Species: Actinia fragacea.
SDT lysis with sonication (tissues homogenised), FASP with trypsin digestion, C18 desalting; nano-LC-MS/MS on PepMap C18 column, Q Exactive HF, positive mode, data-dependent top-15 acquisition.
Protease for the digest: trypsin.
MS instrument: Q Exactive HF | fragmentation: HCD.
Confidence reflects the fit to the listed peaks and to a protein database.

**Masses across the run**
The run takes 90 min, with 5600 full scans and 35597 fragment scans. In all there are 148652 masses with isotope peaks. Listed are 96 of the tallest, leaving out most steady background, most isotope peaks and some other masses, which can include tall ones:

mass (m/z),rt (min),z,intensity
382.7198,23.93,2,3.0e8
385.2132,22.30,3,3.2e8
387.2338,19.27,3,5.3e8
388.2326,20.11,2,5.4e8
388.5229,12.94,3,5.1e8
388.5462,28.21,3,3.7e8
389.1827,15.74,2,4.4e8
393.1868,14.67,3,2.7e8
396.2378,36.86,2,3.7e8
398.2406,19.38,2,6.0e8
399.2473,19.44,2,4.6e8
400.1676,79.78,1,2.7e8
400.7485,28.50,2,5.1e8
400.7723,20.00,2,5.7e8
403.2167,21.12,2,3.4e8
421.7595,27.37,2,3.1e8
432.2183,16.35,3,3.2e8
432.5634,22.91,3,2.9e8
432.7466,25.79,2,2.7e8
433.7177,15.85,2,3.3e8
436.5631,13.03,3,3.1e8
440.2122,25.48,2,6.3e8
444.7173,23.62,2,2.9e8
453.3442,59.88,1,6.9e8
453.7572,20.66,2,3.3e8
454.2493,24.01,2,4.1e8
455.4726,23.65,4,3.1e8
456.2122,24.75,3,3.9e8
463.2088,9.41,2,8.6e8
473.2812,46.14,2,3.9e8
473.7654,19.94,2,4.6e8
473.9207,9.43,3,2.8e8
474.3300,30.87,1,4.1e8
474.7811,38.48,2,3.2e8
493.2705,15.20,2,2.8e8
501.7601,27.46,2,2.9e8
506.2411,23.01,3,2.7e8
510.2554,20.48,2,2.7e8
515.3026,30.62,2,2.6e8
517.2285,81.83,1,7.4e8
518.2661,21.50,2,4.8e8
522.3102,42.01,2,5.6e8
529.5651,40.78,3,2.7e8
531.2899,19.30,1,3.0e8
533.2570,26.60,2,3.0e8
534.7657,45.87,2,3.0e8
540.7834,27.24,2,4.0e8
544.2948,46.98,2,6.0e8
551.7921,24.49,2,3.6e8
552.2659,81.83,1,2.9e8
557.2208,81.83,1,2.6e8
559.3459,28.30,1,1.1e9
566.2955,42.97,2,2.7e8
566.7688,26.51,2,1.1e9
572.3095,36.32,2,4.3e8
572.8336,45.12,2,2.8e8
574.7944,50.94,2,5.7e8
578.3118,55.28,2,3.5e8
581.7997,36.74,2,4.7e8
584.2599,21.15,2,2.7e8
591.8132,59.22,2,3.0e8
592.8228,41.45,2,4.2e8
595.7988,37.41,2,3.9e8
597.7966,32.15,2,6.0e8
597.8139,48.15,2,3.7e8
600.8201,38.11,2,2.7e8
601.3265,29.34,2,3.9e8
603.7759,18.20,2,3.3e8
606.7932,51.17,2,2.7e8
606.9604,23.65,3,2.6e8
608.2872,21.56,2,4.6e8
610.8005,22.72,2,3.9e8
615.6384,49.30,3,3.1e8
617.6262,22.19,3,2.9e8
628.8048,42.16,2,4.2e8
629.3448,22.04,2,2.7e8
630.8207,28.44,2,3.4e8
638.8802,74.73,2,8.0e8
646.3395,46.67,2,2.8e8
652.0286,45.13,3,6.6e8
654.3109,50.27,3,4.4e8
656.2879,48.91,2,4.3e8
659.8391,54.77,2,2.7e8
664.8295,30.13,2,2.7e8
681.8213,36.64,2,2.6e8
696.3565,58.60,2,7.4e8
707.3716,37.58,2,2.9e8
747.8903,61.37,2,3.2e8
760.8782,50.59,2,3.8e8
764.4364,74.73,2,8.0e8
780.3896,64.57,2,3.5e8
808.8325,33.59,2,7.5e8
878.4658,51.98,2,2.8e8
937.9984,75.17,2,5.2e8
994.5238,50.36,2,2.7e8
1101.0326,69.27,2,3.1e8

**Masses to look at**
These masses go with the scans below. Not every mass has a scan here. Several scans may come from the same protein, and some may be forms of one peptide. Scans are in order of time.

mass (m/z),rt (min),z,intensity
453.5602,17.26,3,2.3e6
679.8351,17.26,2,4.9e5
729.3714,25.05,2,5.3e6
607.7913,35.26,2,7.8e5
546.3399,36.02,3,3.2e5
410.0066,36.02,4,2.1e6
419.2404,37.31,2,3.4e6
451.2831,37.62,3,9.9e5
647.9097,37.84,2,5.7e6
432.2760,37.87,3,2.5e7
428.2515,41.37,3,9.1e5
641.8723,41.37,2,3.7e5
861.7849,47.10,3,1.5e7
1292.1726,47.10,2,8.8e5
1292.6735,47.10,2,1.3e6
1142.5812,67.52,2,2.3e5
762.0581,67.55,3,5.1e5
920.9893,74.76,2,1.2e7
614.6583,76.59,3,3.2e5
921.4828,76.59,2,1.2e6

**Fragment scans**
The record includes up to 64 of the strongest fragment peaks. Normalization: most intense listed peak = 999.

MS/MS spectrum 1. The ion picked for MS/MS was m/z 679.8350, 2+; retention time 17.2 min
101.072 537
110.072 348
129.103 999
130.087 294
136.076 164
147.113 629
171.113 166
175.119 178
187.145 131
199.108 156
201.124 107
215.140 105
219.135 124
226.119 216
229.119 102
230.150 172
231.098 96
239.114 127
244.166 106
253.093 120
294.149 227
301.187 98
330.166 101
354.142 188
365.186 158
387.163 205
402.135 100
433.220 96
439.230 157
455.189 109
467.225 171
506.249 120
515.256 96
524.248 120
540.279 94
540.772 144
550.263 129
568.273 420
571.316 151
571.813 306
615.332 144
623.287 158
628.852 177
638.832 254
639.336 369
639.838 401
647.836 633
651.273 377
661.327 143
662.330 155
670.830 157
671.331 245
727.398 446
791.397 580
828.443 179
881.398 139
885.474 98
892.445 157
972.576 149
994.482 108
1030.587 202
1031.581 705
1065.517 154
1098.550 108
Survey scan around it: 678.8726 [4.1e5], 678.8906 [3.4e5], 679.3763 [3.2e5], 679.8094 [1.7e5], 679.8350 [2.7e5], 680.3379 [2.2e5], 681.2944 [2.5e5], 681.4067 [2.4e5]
Peak identities: {"110.072": "immonium H", "129.103": "y1-H2O", "130.087": "y1-NH3", "147.113": "y1", "187.145": "a2", "215.140": "b2", "230.150": "y2-CH4SO", "294.149": "y2", "301.187": "y3-CH4SO", "330.166": "b3", "354.142": "internal-TDH", "365.186": "y3", "439.230": "a4", "455.189": "internal-TDHT", "467.225": "b4", "506.249": "y9-H2O²⁺", "515.256": "y9²⁺", "540.279": "a5", "550.263": "b5-H2O", "568.273": "b5", "623.287": "y11²⁺", "647.836": "p-CH4SO²⁺", "670.830": "p-H2O²⁺", "671.331": "p-H2O²⁺ 13C", "727.398": "y7-CH4SO", "791.397": "y7", "828.443": "y8-CH4SO", "881.398": "b8", "892.445": "y8", "994.482": "b9", "1065.517": "b10"}
Ranked matches:
* ITDHTPSELAM(ox)K (confidence 0.99)

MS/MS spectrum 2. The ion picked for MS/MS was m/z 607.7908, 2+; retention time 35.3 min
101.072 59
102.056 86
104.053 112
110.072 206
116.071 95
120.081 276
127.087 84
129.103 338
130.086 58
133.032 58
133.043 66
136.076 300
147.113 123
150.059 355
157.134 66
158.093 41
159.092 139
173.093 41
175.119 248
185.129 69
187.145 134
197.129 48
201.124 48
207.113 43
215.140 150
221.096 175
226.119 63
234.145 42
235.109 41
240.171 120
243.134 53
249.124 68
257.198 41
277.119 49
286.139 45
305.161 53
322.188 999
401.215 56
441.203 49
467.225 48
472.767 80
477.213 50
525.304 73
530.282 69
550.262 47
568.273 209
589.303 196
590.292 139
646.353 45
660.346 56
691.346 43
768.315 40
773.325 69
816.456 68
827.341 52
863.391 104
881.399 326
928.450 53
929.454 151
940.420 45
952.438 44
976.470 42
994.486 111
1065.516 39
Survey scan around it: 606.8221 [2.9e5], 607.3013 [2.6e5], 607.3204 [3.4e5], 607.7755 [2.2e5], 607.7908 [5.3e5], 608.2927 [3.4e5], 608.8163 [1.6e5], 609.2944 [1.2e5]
Compared with scan 1, this peptide measures about 144.09 Da lighter. Recurring here: scan 1's b2, b4, b5, b8, b9 and b10. Shifted by that mass: scan 1's y2 to 150.059 (y1 here), y3 to 221.096 (y2 here).
Peak identities: {"102.056": "immonium E", "104.053": "immonium M", "110.072": "immonium H", "150.059": "y1", "187.145": "a2", "197.129": "b2-H2O", "215.140": "b2", "221.096": "y2", "286.139": "internal-TPS", "441.203": "b8²⁺", "467.225": "b4", "568.273": "b5", "863.391": "b8-H2O", "881.399": "b8", "976.470": "b9-H2O", "994.486": "b9", "1065.516": "b10"}
Ranked matches:
* ITDHTPSELAM (confidence 0.99)

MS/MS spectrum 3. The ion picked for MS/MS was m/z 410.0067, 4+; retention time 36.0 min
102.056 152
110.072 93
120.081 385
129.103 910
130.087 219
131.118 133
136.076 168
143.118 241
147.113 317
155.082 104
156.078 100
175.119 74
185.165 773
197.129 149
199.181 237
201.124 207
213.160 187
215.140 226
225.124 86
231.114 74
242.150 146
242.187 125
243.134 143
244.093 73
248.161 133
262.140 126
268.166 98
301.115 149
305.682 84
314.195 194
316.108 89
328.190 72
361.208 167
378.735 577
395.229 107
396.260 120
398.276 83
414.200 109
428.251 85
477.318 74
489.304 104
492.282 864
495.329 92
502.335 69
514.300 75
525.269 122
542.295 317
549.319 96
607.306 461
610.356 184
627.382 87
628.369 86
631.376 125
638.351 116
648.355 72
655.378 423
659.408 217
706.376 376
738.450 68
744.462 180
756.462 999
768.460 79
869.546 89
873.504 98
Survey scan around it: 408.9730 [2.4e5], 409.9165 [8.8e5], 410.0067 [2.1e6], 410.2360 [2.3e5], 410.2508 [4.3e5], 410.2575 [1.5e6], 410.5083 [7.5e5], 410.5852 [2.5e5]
Peak identities: {"129.103": "y1-H2O", "130.087": "y1-NH3", "147.113": "y1", "199.181": "a2", "262.140": "y2", "268.166": "internal-IPG", "301.115": "internal-DQG", "328.190": "b6²⁺", "361.208": "y3", "378.735": "y7²⁺", "396.260": "internal-PGIK", "398.276": "internal-GIKV", "414.200": "internal-DQGI", "428.251": "y12³⁺", "489.304": "y4", "495.329": "internal-PGIKV", "610.356": "internal-PGIKVD", "627.382": "a6", "638.351": "b6-NH3", "655.378": "b6", "659.408": "y6", "738.450": "y7-H2O", "756.462": "y7", "768.460": "b7", "869.546": "y8"}
Ranked matches:
* IIKDQGIIPGIKVDK (confidence 0.99)

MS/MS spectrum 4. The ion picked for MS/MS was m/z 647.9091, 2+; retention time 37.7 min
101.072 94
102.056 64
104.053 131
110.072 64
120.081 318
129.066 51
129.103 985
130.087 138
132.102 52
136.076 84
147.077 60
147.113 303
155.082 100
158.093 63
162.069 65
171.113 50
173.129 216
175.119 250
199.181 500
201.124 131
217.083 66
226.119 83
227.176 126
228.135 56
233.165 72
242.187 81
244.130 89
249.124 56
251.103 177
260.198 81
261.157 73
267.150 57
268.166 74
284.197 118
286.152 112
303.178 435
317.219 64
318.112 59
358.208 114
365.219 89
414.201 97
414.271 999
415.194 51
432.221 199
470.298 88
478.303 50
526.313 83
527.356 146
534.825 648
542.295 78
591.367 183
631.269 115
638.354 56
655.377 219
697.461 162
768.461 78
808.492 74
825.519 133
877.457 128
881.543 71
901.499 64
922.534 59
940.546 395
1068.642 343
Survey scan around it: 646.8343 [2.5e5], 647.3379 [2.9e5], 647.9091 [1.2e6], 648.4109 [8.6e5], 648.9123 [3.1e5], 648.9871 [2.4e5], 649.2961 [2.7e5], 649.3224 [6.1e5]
Relative to scan 3, the neutral mass is about 342.19 Da lighter. Recurring here: that scan's b6, b7 and y1. Shifted by that mass: that scan's y6 to 317.219 (y3 here), y7 to 414.271 (y4 here), y8 to 527.356 (y5 here).
Peak identities: {"101.072": "immonium Q", "129.103": "y1-H2O", "130.087": "y1-NH3", "147.113": "y1", "155.082": "internal-PG", "171.113": "internal-GI", "199.181": "a2", "227.176": "b2", "242.187": "y2-H2O", "244.130": "internal-KD", "260.198": "y2", "268.166": "internal-IPG", "284.197": "internal-GII", "317.219": "y3", "414.201": "internal-DQGI", "414.271": "y4", "470.298": "b4", "526.313": "y10-NH3²⁺", "527.356": "y5", "534.825": "y10²⁺", "591.367": "y11²⁺", "638.354": "b6-NH3", "655.377": "b6", "697.461": "y7", "768.461": "b7", "808.492": "y8-NH3", "825.519": "y8", "881.543": "b8", "922.534": "y9-H2O", "940.546": "y9", "1068.642": "y10"}
Ranked matches:
* IIKDQGIIPGIK (confidence 0.99)

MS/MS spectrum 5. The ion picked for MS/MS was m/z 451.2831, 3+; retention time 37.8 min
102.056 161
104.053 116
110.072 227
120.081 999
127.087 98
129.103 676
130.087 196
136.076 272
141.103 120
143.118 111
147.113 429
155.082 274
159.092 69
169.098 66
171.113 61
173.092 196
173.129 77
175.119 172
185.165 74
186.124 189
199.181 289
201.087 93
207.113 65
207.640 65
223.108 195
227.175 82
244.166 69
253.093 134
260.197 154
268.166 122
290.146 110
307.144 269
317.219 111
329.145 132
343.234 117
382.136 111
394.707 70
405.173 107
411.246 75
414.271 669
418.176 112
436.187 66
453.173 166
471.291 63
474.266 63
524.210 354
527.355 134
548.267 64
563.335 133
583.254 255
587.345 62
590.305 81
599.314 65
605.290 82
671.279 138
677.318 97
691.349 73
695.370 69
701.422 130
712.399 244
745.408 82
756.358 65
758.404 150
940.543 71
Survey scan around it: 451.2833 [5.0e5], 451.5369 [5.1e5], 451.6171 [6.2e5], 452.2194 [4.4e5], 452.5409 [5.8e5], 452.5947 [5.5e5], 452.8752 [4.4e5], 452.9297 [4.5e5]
Against scan 4, this peptide measures about 57.02 Da heavier. The peaks in common include that scan's b2, y1, y2, y3, y4, y5 and y9. Moved by the same mass, divided by the ion's charge: that scan's b6 to 712.399, y10²⁺ to 563.335.
Peak identities: {"129.103": "y1-H2O", "130.087": "y1-NH3", "147.113": "y1", "199.181": "a2", "207.640": "y4²⁺", "227.175": "b2", "260.197": "y2", "268.166": "internal-IPG", "317.219": "y3", "414.271": "y4", "527.355": "y5", "563.335": "y10²⁺", "695.370": "b6-NH3", "712.399": "b6", "940.543": "y9"}
Ranked matches:
* IIK(cam)DQGIIPGIK (confidence 0.75)
* none of these (confidence 0.25)

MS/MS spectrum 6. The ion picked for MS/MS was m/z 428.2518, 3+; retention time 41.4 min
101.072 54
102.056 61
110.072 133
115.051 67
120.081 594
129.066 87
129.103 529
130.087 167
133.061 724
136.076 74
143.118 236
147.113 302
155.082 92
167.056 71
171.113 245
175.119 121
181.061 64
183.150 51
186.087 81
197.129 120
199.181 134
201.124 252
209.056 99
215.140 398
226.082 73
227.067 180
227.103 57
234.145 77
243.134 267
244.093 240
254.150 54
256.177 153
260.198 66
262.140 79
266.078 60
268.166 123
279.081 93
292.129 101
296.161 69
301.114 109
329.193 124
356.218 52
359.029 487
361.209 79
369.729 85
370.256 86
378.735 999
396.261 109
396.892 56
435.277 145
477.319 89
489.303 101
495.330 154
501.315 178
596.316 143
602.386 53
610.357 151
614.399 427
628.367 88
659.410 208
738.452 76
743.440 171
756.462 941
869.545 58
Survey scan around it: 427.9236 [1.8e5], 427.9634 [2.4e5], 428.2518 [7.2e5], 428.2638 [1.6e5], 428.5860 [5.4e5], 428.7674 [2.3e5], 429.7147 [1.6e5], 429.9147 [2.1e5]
Relative to scan 3, this peptide measures about 354.26 Da lighter. The peaks in common include that scan's y1, y2, y3, y4, y6, y7, y7²⁺ and y8. Moved by the same mass: scan 3's b6 to 301.114 (b3 here).
Peak identities: {"101.072": "immonium Q", "129.103": "y1-H2O", "130.087": "y1-NH3", "147.113": "y1", "226.082": "b2-H2O", "227.067": "b2-NH3", "244.093": "b2", "262.140": "y2", "268.166": "internal-IPG", "301.114": "b3", "361.209": "y3", "369.729": "y7-H2O²⁺", "378.735": "y7²⁺", "396.261": "internal-PGIK", "435.277": "y8²⁺", "489.303": "y4", "495.330": "internal-PGIKV", "602.386": "y5", "610.357": "internal-PGIKVD", "659.410": "y6", "738.452": "y7-H2O", "756.462": "y7", "869.545": "y8"}
Ranked matches:
* DQGIIPGIKVDK (confidence 0.99)

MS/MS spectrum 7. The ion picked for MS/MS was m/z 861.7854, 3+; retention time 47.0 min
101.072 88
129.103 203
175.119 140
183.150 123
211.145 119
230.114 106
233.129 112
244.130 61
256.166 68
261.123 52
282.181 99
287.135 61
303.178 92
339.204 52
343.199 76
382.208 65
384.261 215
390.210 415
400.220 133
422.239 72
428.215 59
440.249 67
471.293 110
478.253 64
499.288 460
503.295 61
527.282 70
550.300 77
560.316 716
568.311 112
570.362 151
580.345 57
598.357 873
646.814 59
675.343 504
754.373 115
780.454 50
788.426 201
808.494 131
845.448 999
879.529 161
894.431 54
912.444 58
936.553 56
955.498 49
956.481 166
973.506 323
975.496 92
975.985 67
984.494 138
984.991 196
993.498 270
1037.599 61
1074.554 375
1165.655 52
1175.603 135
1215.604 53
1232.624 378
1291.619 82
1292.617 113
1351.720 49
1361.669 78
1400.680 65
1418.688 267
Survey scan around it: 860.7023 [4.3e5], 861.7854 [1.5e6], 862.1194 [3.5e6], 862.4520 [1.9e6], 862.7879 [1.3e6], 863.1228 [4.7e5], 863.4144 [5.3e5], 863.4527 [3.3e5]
Peak identities: {"101.072": "immonium Q", "175.119": "y1", "183.150": "internal-PL-CO", "211.145": "internal-PL", "230.114": "internal-TQ", "244.130": "internal-DK", "256.166": "internal-GVV", "282.181": "internal-PLA", "287.135": "internal-GTQ", "303.178": "y2", "339.204": "b7-H2O²⁺", "343.199": "b3", "382.208": "b4-H2O", "384.261": "internal-KGVV", "390.210": "y3", "400.220": "b4", "440.249": "internal-PLAGT", "471.293": "a5", "478.253": "y9-H2O²⁺", "499.288": "b5", "503.295": "y4", "560.316": "y5", "568.311": "internal-PLAGTQ", "570.362": "a6", "580.345": "b6-H2O", "598.357": "b6", "675.343": "y6", "788.426": "y7", "808.494": "b8", "845.448": "y8", "879.529": "b9", "936.553": "b10", "955.498": "y9-H2O", "956.481": "y9-NH3", "973.506": "y9", "984.494": "y20-H2O²⁺", "984.991": "y20-NH3²⁺", "993.498": "y20²⁺", "1037.599": "b11", "1074.554": "y10", "1165.655": "b12", "1175.603": "y11", "1215.604": "y12-NH3", "1232.624": "y12", "1351.720": "b14", "1361.669": "y13", "1400.680": "y14-H2O", "1418.688": "y14"}
Ranked matches:
* VDKGVVPLAGTQGEGTTQGLDGLSQR (confidence 0.99)

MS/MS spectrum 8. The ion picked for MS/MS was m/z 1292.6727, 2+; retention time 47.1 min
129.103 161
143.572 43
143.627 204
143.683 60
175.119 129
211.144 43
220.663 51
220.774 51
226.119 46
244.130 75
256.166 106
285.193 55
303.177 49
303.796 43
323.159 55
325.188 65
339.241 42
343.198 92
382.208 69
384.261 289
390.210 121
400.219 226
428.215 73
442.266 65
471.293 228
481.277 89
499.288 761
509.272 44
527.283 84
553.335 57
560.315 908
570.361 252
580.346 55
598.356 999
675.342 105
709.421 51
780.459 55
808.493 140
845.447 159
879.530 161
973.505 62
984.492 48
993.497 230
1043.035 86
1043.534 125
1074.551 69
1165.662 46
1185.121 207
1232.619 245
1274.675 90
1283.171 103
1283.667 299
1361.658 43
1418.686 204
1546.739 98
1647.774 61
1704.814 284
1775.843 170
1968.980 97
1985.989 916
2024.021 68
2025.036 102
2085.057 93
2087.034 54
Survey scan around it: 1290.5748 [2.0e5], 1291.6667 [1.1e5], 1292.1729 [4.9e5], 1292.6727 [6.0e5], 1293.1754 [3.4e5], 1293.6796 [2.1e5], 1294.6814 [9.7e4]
Peak identities: {"175.119": "y1", "211.144": "internal-PL", "244.130": "internal-DK", "256.166": "internal-GVV", "285.193": "internal-KGV", "303.177": "y2", "325.188": "b3-H2O", "343.198": "b3", "382.208": "b4-H2O", "384.261": "internal-KGVV", "390.210": "y3", "400.219": "b4", "471.293": "a5", "481.277": "b5-H2O", "499.288": "b5", "560.315": "y5", "570.361": "a6", "580.346": "b6-H2O", "598.356": "b6", "675.342": "y6", "808.493": "b8", "845.447": "y8", "879.530": "b9", "973.505": "y9", "984.492": "y20-H2O²⁺", "993.497": "y20²⁺", "1043.035": "y21²⁺", "1043.534": "y21²⁺ 13C", "1074.551": "y10", "1165.662": "b12", "1185.121": "y24²⁺", "1232.619": "y12", "1283.171": "p-H2O²⁺", "1283.667": "p-NH3²⁺", "1361.658": "y13", "1418.686": "y14", "1546.739": "y15", "1704.814": "y17", "1775.843": "y18", "1985.989": "y20", "2024.021": "b21", "2025.036": "b21 13C", "2085.057": "y21"}
Ranked matches:
* VDKGVVPLAGTQGEGTTQGLDGLSQR with an M+1 precursor (confidence 0.99)

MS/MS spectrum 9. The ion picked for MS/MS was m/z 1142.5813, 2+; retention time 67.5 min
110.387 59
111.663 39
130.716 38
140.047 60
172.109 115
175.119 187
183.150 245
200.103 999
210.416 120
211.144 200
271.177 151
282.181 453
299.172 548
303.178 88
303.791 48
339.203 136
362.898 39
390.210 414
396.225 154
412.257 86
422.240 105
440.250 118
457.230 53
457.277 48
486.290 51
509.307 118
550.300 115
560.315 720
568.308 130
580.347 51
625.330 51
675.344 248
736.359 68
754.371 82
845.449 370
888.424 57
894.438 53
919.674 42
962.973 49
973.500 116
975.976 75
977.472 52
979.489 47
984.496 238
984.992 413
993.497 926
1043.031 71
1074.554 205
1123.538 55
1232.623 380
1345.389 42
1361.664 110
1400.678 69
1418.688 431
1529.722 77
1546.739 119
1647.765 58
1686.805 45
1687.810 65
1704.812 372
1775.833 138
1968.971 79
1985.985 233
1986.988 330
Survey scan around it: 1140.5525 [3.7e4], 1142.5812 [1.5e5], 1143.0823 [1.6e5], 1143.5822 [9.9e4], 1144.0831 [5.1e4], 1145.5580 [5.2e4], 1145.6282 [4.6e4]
Compared with scan 7, the neutral mass is about 299.19 Da lighter. Shared peaks include scan 7's y6, y8, y9, y10, y12, y13, y14 and y20²⁺. Shifted by that mass: that scan's b5 to 200.103 (b2 here), b6 to 299.172 (b3 here), b8 to 509.307 (b5 here), b9 to 580.347 (b6 here).
Peak identities: {"172.109": "a2", "175.119": "y1", "183.150": "internal-PL-CO", "200.103": "b2", "211.144": "internal-PL", "271.177": "a3", "282.181": "internal-PLA", "299.172": "b3", "303.178": "y2", "339.203": "internal-PLAG", "390.210": "y3", "396.225": "b4", "440.250": "internal-PLAGT", "509.307": "b5", "560.315": "y5", "568.308": "internal-PLAGTQ", "580.347": "b6", "675.344": "y6", "845.449": "y8", "888.424": "y18²⁺", "973.500": "y9", "984.496": "y20-H2O²⁺", "984.992": "y20-NH3²⁺", "993.497": "y20²⁺", "1043.031": "y21²⁺", "1074.554": "y10", "1232.623": "y12", "1361.664": "y13", "1400.678": "y14-H2O", "1418.688": "y14", "1529.722": "y15-NH3", "1546.739": "y15", "1686.805": "y17-H2O", "1687.810": "y17-H2O 13C", "1704.812": "y17", "1775.833": "y18", "1968.971": "y20-NH3", "1985.985": "y20", "1986.988": "y20 13C"}
Ranked matches:
* (carb)-GVVPLAGTQGEGTTQGLDGLSQR (confidence 0.90)

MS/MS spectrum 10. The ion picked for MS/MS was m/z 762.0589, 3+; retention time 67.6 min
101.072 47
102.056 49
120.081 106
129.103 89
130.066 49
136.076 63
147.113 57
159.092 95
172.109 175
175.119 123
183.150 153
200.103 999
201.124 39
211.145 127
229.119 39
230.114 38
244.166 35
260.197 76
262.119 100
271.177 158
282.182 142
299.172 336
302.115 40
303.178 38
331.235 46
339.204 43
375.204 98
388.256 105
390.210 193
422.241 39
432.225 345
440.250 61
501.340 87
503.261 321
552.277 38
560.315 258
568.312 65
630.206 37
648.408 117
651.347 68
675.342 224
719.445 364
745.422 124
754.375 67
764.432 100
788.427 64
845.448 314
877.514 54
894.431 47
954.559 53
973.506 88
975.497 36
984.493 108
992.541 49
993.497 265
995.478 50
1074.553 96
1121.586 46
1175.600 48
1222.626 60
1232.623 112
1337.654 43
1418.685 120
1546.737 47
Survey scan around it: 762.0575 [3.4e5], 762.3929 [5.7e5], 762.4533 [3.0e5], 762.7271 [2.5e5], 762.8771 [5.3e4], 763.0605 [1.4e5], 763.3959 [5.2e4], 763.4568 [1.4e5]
The same neutral mass as scan 9, at another charge and at about the same time. Shared peaks include that scan's y6, y8, y9, y10, y12, y14, y15 and y20²⁺.
Peak identities: {"101.072": "immonium Q", "102.056": "immonium E", "172.109": "a2", "175.119": "y1", "183.150": "internal-PL-CO", "200.103": "b2", "201.124": "internal-LS", "211.145": "internal-PL", "229.119": "internal-LD", "230.114": "internal-TQ", "271.177": "a3", "282.182": "internal-PLA", "299.172": "b3", "303.178": "y2", "339.204": "internal-PLAG", "390.210": "y3", "440.250": "internal-PLAGT", "560.315": "y5", "568.312": "internal-PLAGTQ", "675.342": "y6", "788.427": "y7", "845.448": "y8", "973.506": "y9", "984.493": "y20-H2O²⁺", "993.497": "y20²⁺", "1074.553": "y10", "1175.600": "y11", "1232.623": "y12", "1418.685": "y14", "1546.737": "y15"}
Ranked matches:
* (carb)-GVVPLAGTQGEGTTQGLDGLSQR (confidence 0.85)
* none of these (confidence 0.15)

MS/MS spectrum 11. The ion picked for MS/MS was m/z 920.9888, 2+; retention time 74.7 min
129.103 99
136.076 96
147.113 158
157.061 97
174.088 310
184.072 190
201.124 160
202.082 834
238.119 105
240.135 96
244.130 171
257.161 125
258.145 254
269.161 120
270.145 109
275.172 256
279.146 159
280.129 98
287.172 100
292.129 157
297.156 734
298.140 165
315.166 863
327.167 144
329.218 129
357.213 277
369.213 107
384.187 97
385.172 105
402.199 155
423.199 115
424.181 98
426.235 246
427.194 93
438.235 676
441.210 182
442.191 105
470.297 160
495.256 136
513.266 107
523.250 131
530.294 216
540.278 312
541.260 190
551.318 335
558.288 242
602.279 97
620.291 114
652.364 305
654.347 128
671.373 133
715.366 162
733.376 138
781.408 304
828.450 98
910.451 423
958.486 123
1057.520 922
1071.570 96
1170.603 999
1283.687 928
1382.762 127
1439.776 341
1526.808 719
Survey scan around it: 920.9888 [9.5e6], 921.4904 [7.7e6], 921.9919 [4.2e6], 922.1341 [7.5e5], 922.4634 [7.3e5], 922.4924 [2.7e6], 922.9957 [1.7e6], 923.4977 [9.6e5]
Peak identities: {"129.103": "y1-H2O", "136.076": "immonium Y", "147.113": "y1", "174.088": "a2", "184.072": "b2-H2O", "201.124": "internal-SI", "202.082": "b2", "244.130": "internal-SGV", "257.161": "y2-H2O", "258.145": "y2-NH3", "275.172": "y2", "287.172": "a3", "292.129": "internal-YQ", "297.156": "b3-H2O", "298.140": "b3-NH3", "315.166": "b3", "357.213": "internal-ISGV", "384.187": "b4-H2O", "385.172": "b4-NH3", "402.199": "b4", "438.235": "y3", "441.210": "b5-H2O", "442.191": "b5-NH3", "530.294": "a6", "540.278": "b6-H2O", "541.260": "b6-NH3", "551.318": "y4", "558.288": "b6", "652.364": "y5", "654.347": "b7-NH3", "671.373": "b7", "781.408": "y6", "910.451": "y7", "1057.520": "y8", "1170.603": "y9", "1283.687": "y10", "1382.762": "y11", "1439.776": "y12", "1526.808": "y13"}
Ranked matches:
* NSISGVILFEETLYQK (confidence 0.99)

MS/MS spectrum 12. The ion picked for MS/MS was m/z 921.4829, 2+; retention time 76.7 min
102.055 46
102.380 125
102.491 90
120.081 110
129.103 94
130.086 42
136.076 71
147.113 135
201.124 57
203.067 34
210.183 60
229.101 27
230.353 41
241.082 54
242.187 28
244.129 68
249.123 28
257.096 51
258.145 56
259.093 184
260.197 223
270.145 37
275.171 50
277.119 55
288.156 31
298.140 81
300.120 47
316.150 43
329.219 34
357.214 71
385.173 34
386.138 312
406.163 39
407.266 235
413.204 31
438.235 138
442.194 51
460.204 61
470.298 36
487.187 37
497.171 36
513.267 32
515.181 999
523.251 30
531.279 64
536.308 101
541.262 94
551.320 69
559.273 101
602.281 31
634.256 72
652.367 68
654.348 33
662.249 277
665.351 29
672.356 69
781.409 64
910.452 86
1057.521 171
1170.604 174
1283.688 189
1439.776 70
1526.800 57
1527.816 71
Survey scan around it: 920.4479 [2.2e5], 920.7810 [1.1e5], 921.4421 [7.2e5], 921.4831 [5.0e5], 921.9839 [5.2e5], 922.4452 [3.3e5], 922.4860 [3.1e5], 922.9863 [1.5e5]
Against scan 11, this peptide measures about 0.99 Da heavier. Recurring here: that scan's y5, y6, y7, y8, y9, y10, y12 and y13. Shifted by that mass: that scan's b2 to 203.067, b3 to 316.150, b6 to 559.273, b7 to 672.356.
Peak identities: {"102.055": "immonium E", "120.081": "immonium F", "129.103": "y1-H2O", "130.086": "y1-NH3", "136.076": "immonium Y", "147.113": "y1", "203.067": "b2", "244.129": "internal-SGV", "258.145": "y2-NH3", "275.171": "y2", "288.156": "a3", "298.140": "b3-H2O", "316.150": "b3", "357.214": "internal-ISGV", "385.173": "b4-H2O", "406.163": "internal-FEE", "438.235": "y3", "442.194": "b5-H2O", "460.204": "b5", "531.279": "a6", "541.262": "b6-H2O", "551.320": "y4", "559.273": "b6", "652.367": "y5", "654.348": "b7-H2O", "672.356": "b7", "781.409": "y6", "910.452": "y7", "1057.521": "y8", "1170.604": "y9", "1283.688": "y10", "1439.776": "y12", "1526.800": "y13", "1527.816": "y13 13C"}
Ranked matches:
* N(deam)SISGVILFEETLYQK (confidence 0.99)

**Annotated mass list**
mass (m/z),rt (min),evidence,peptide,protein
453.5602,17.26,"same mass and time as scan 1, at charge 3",ITDHTPSELAM(ox)K,Fructose-bisphosphate aldolase (A0A6P8H7K2)
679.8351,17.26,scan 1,ITDHTPSELAM(ox)K,Fructose-bisphosphate aldolase (A0A6P8H7K2)
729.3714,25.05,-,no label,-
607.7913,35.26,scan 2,ITDHTPSELAM,Fructose-bisphosphate aldolase (A0A6P8H7K2)
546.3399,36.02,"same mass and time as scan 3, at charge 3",IIKDQGIIPGIKVDK,Fructose-bisphosphate aldolase (A0A6P8H7K2)
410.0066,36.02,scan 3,IIKDQGIIPGIKVDK,Fructose-bisphosphate aldolase (A0A6P8H7K2)
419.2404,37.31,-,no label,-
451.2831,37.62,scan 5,IIK(cam)DQGIIPGIK (uncertain),"Fructose-bisphosphate aldolase (A0A6P8H7K2), if the peptide is right"
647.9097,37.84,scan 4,IIKDQGIIPGIK,Fructose-bisphosphate aldolase (A0A6P8H7K2)
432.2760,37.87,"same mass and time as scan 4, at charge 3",IIKDQGIIPGIK,Fructose-bisphosphate aldolase (A0A6P8H7K2)
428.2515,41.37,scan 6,DQGIIPGIKVDK,Fructose-bisphosphate aldolase (A0A6P8H7K2)
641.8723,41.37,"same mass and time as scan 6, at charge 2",DQGIIPGIKVDK,Fructose-bisphosphate aldolase (A0A6P8H7K2)
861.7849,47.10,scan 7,VDKGVVPLAGTQGEGTTQGLDGLSQR,Fructose-bisphosphate aldolase (A0A6P8H7K2)
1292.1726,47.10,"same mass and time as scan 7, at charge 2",VDKGVVPLAGTQGEGTTQGLDGLSQR,Fructose-bisphosphate aldolase (A0A6P8H7K2)
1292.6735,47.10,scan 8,VDKGVVPLAGTQGEGTTQGLDGLSQR with an M+1 precursor,Fructose-bisphosphate aldolase (A0A6P8H7K2)
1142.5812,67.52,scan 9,(carb)-GVVPLAGTQGEGTTQGLDGLSQR,Fructose-bisphosphate aldolase (A0A6P8H7K2)
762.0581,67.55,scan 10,(carb)-GVVPLAGTQGEGTTQGLDGLSQR,Fructose-bisphosphate aldolase (A0A6P8H7K2)
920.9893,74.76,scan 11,NSISGVILFEETLYQK,Fructose-bisphosphate aldolase (A0A6P8H7K2)
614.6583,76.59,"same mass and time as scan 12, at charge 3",N(deam)SISGVILFEETLYQK,Fructose-bisphosphate aldolase (A0A6P8H7K2)
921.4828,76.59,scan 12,N(deam)SISGVILFEETLYQK,Fructose-bisphosphate aldolase (A0A6P8H7K2)

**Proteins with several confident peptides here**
- Scans 1, 2, 3, 4, 6, 7, 8, 9, 10, 11 and 12: 8 peptides of Fructose-bisphosphate aldolase (LOC116288771, A0A6P8H7K2, Actinia tenebrosa). These scans cover residues 69-84, 94-131 and 151-162 of its 359 residues. Scan 5 may belong here too.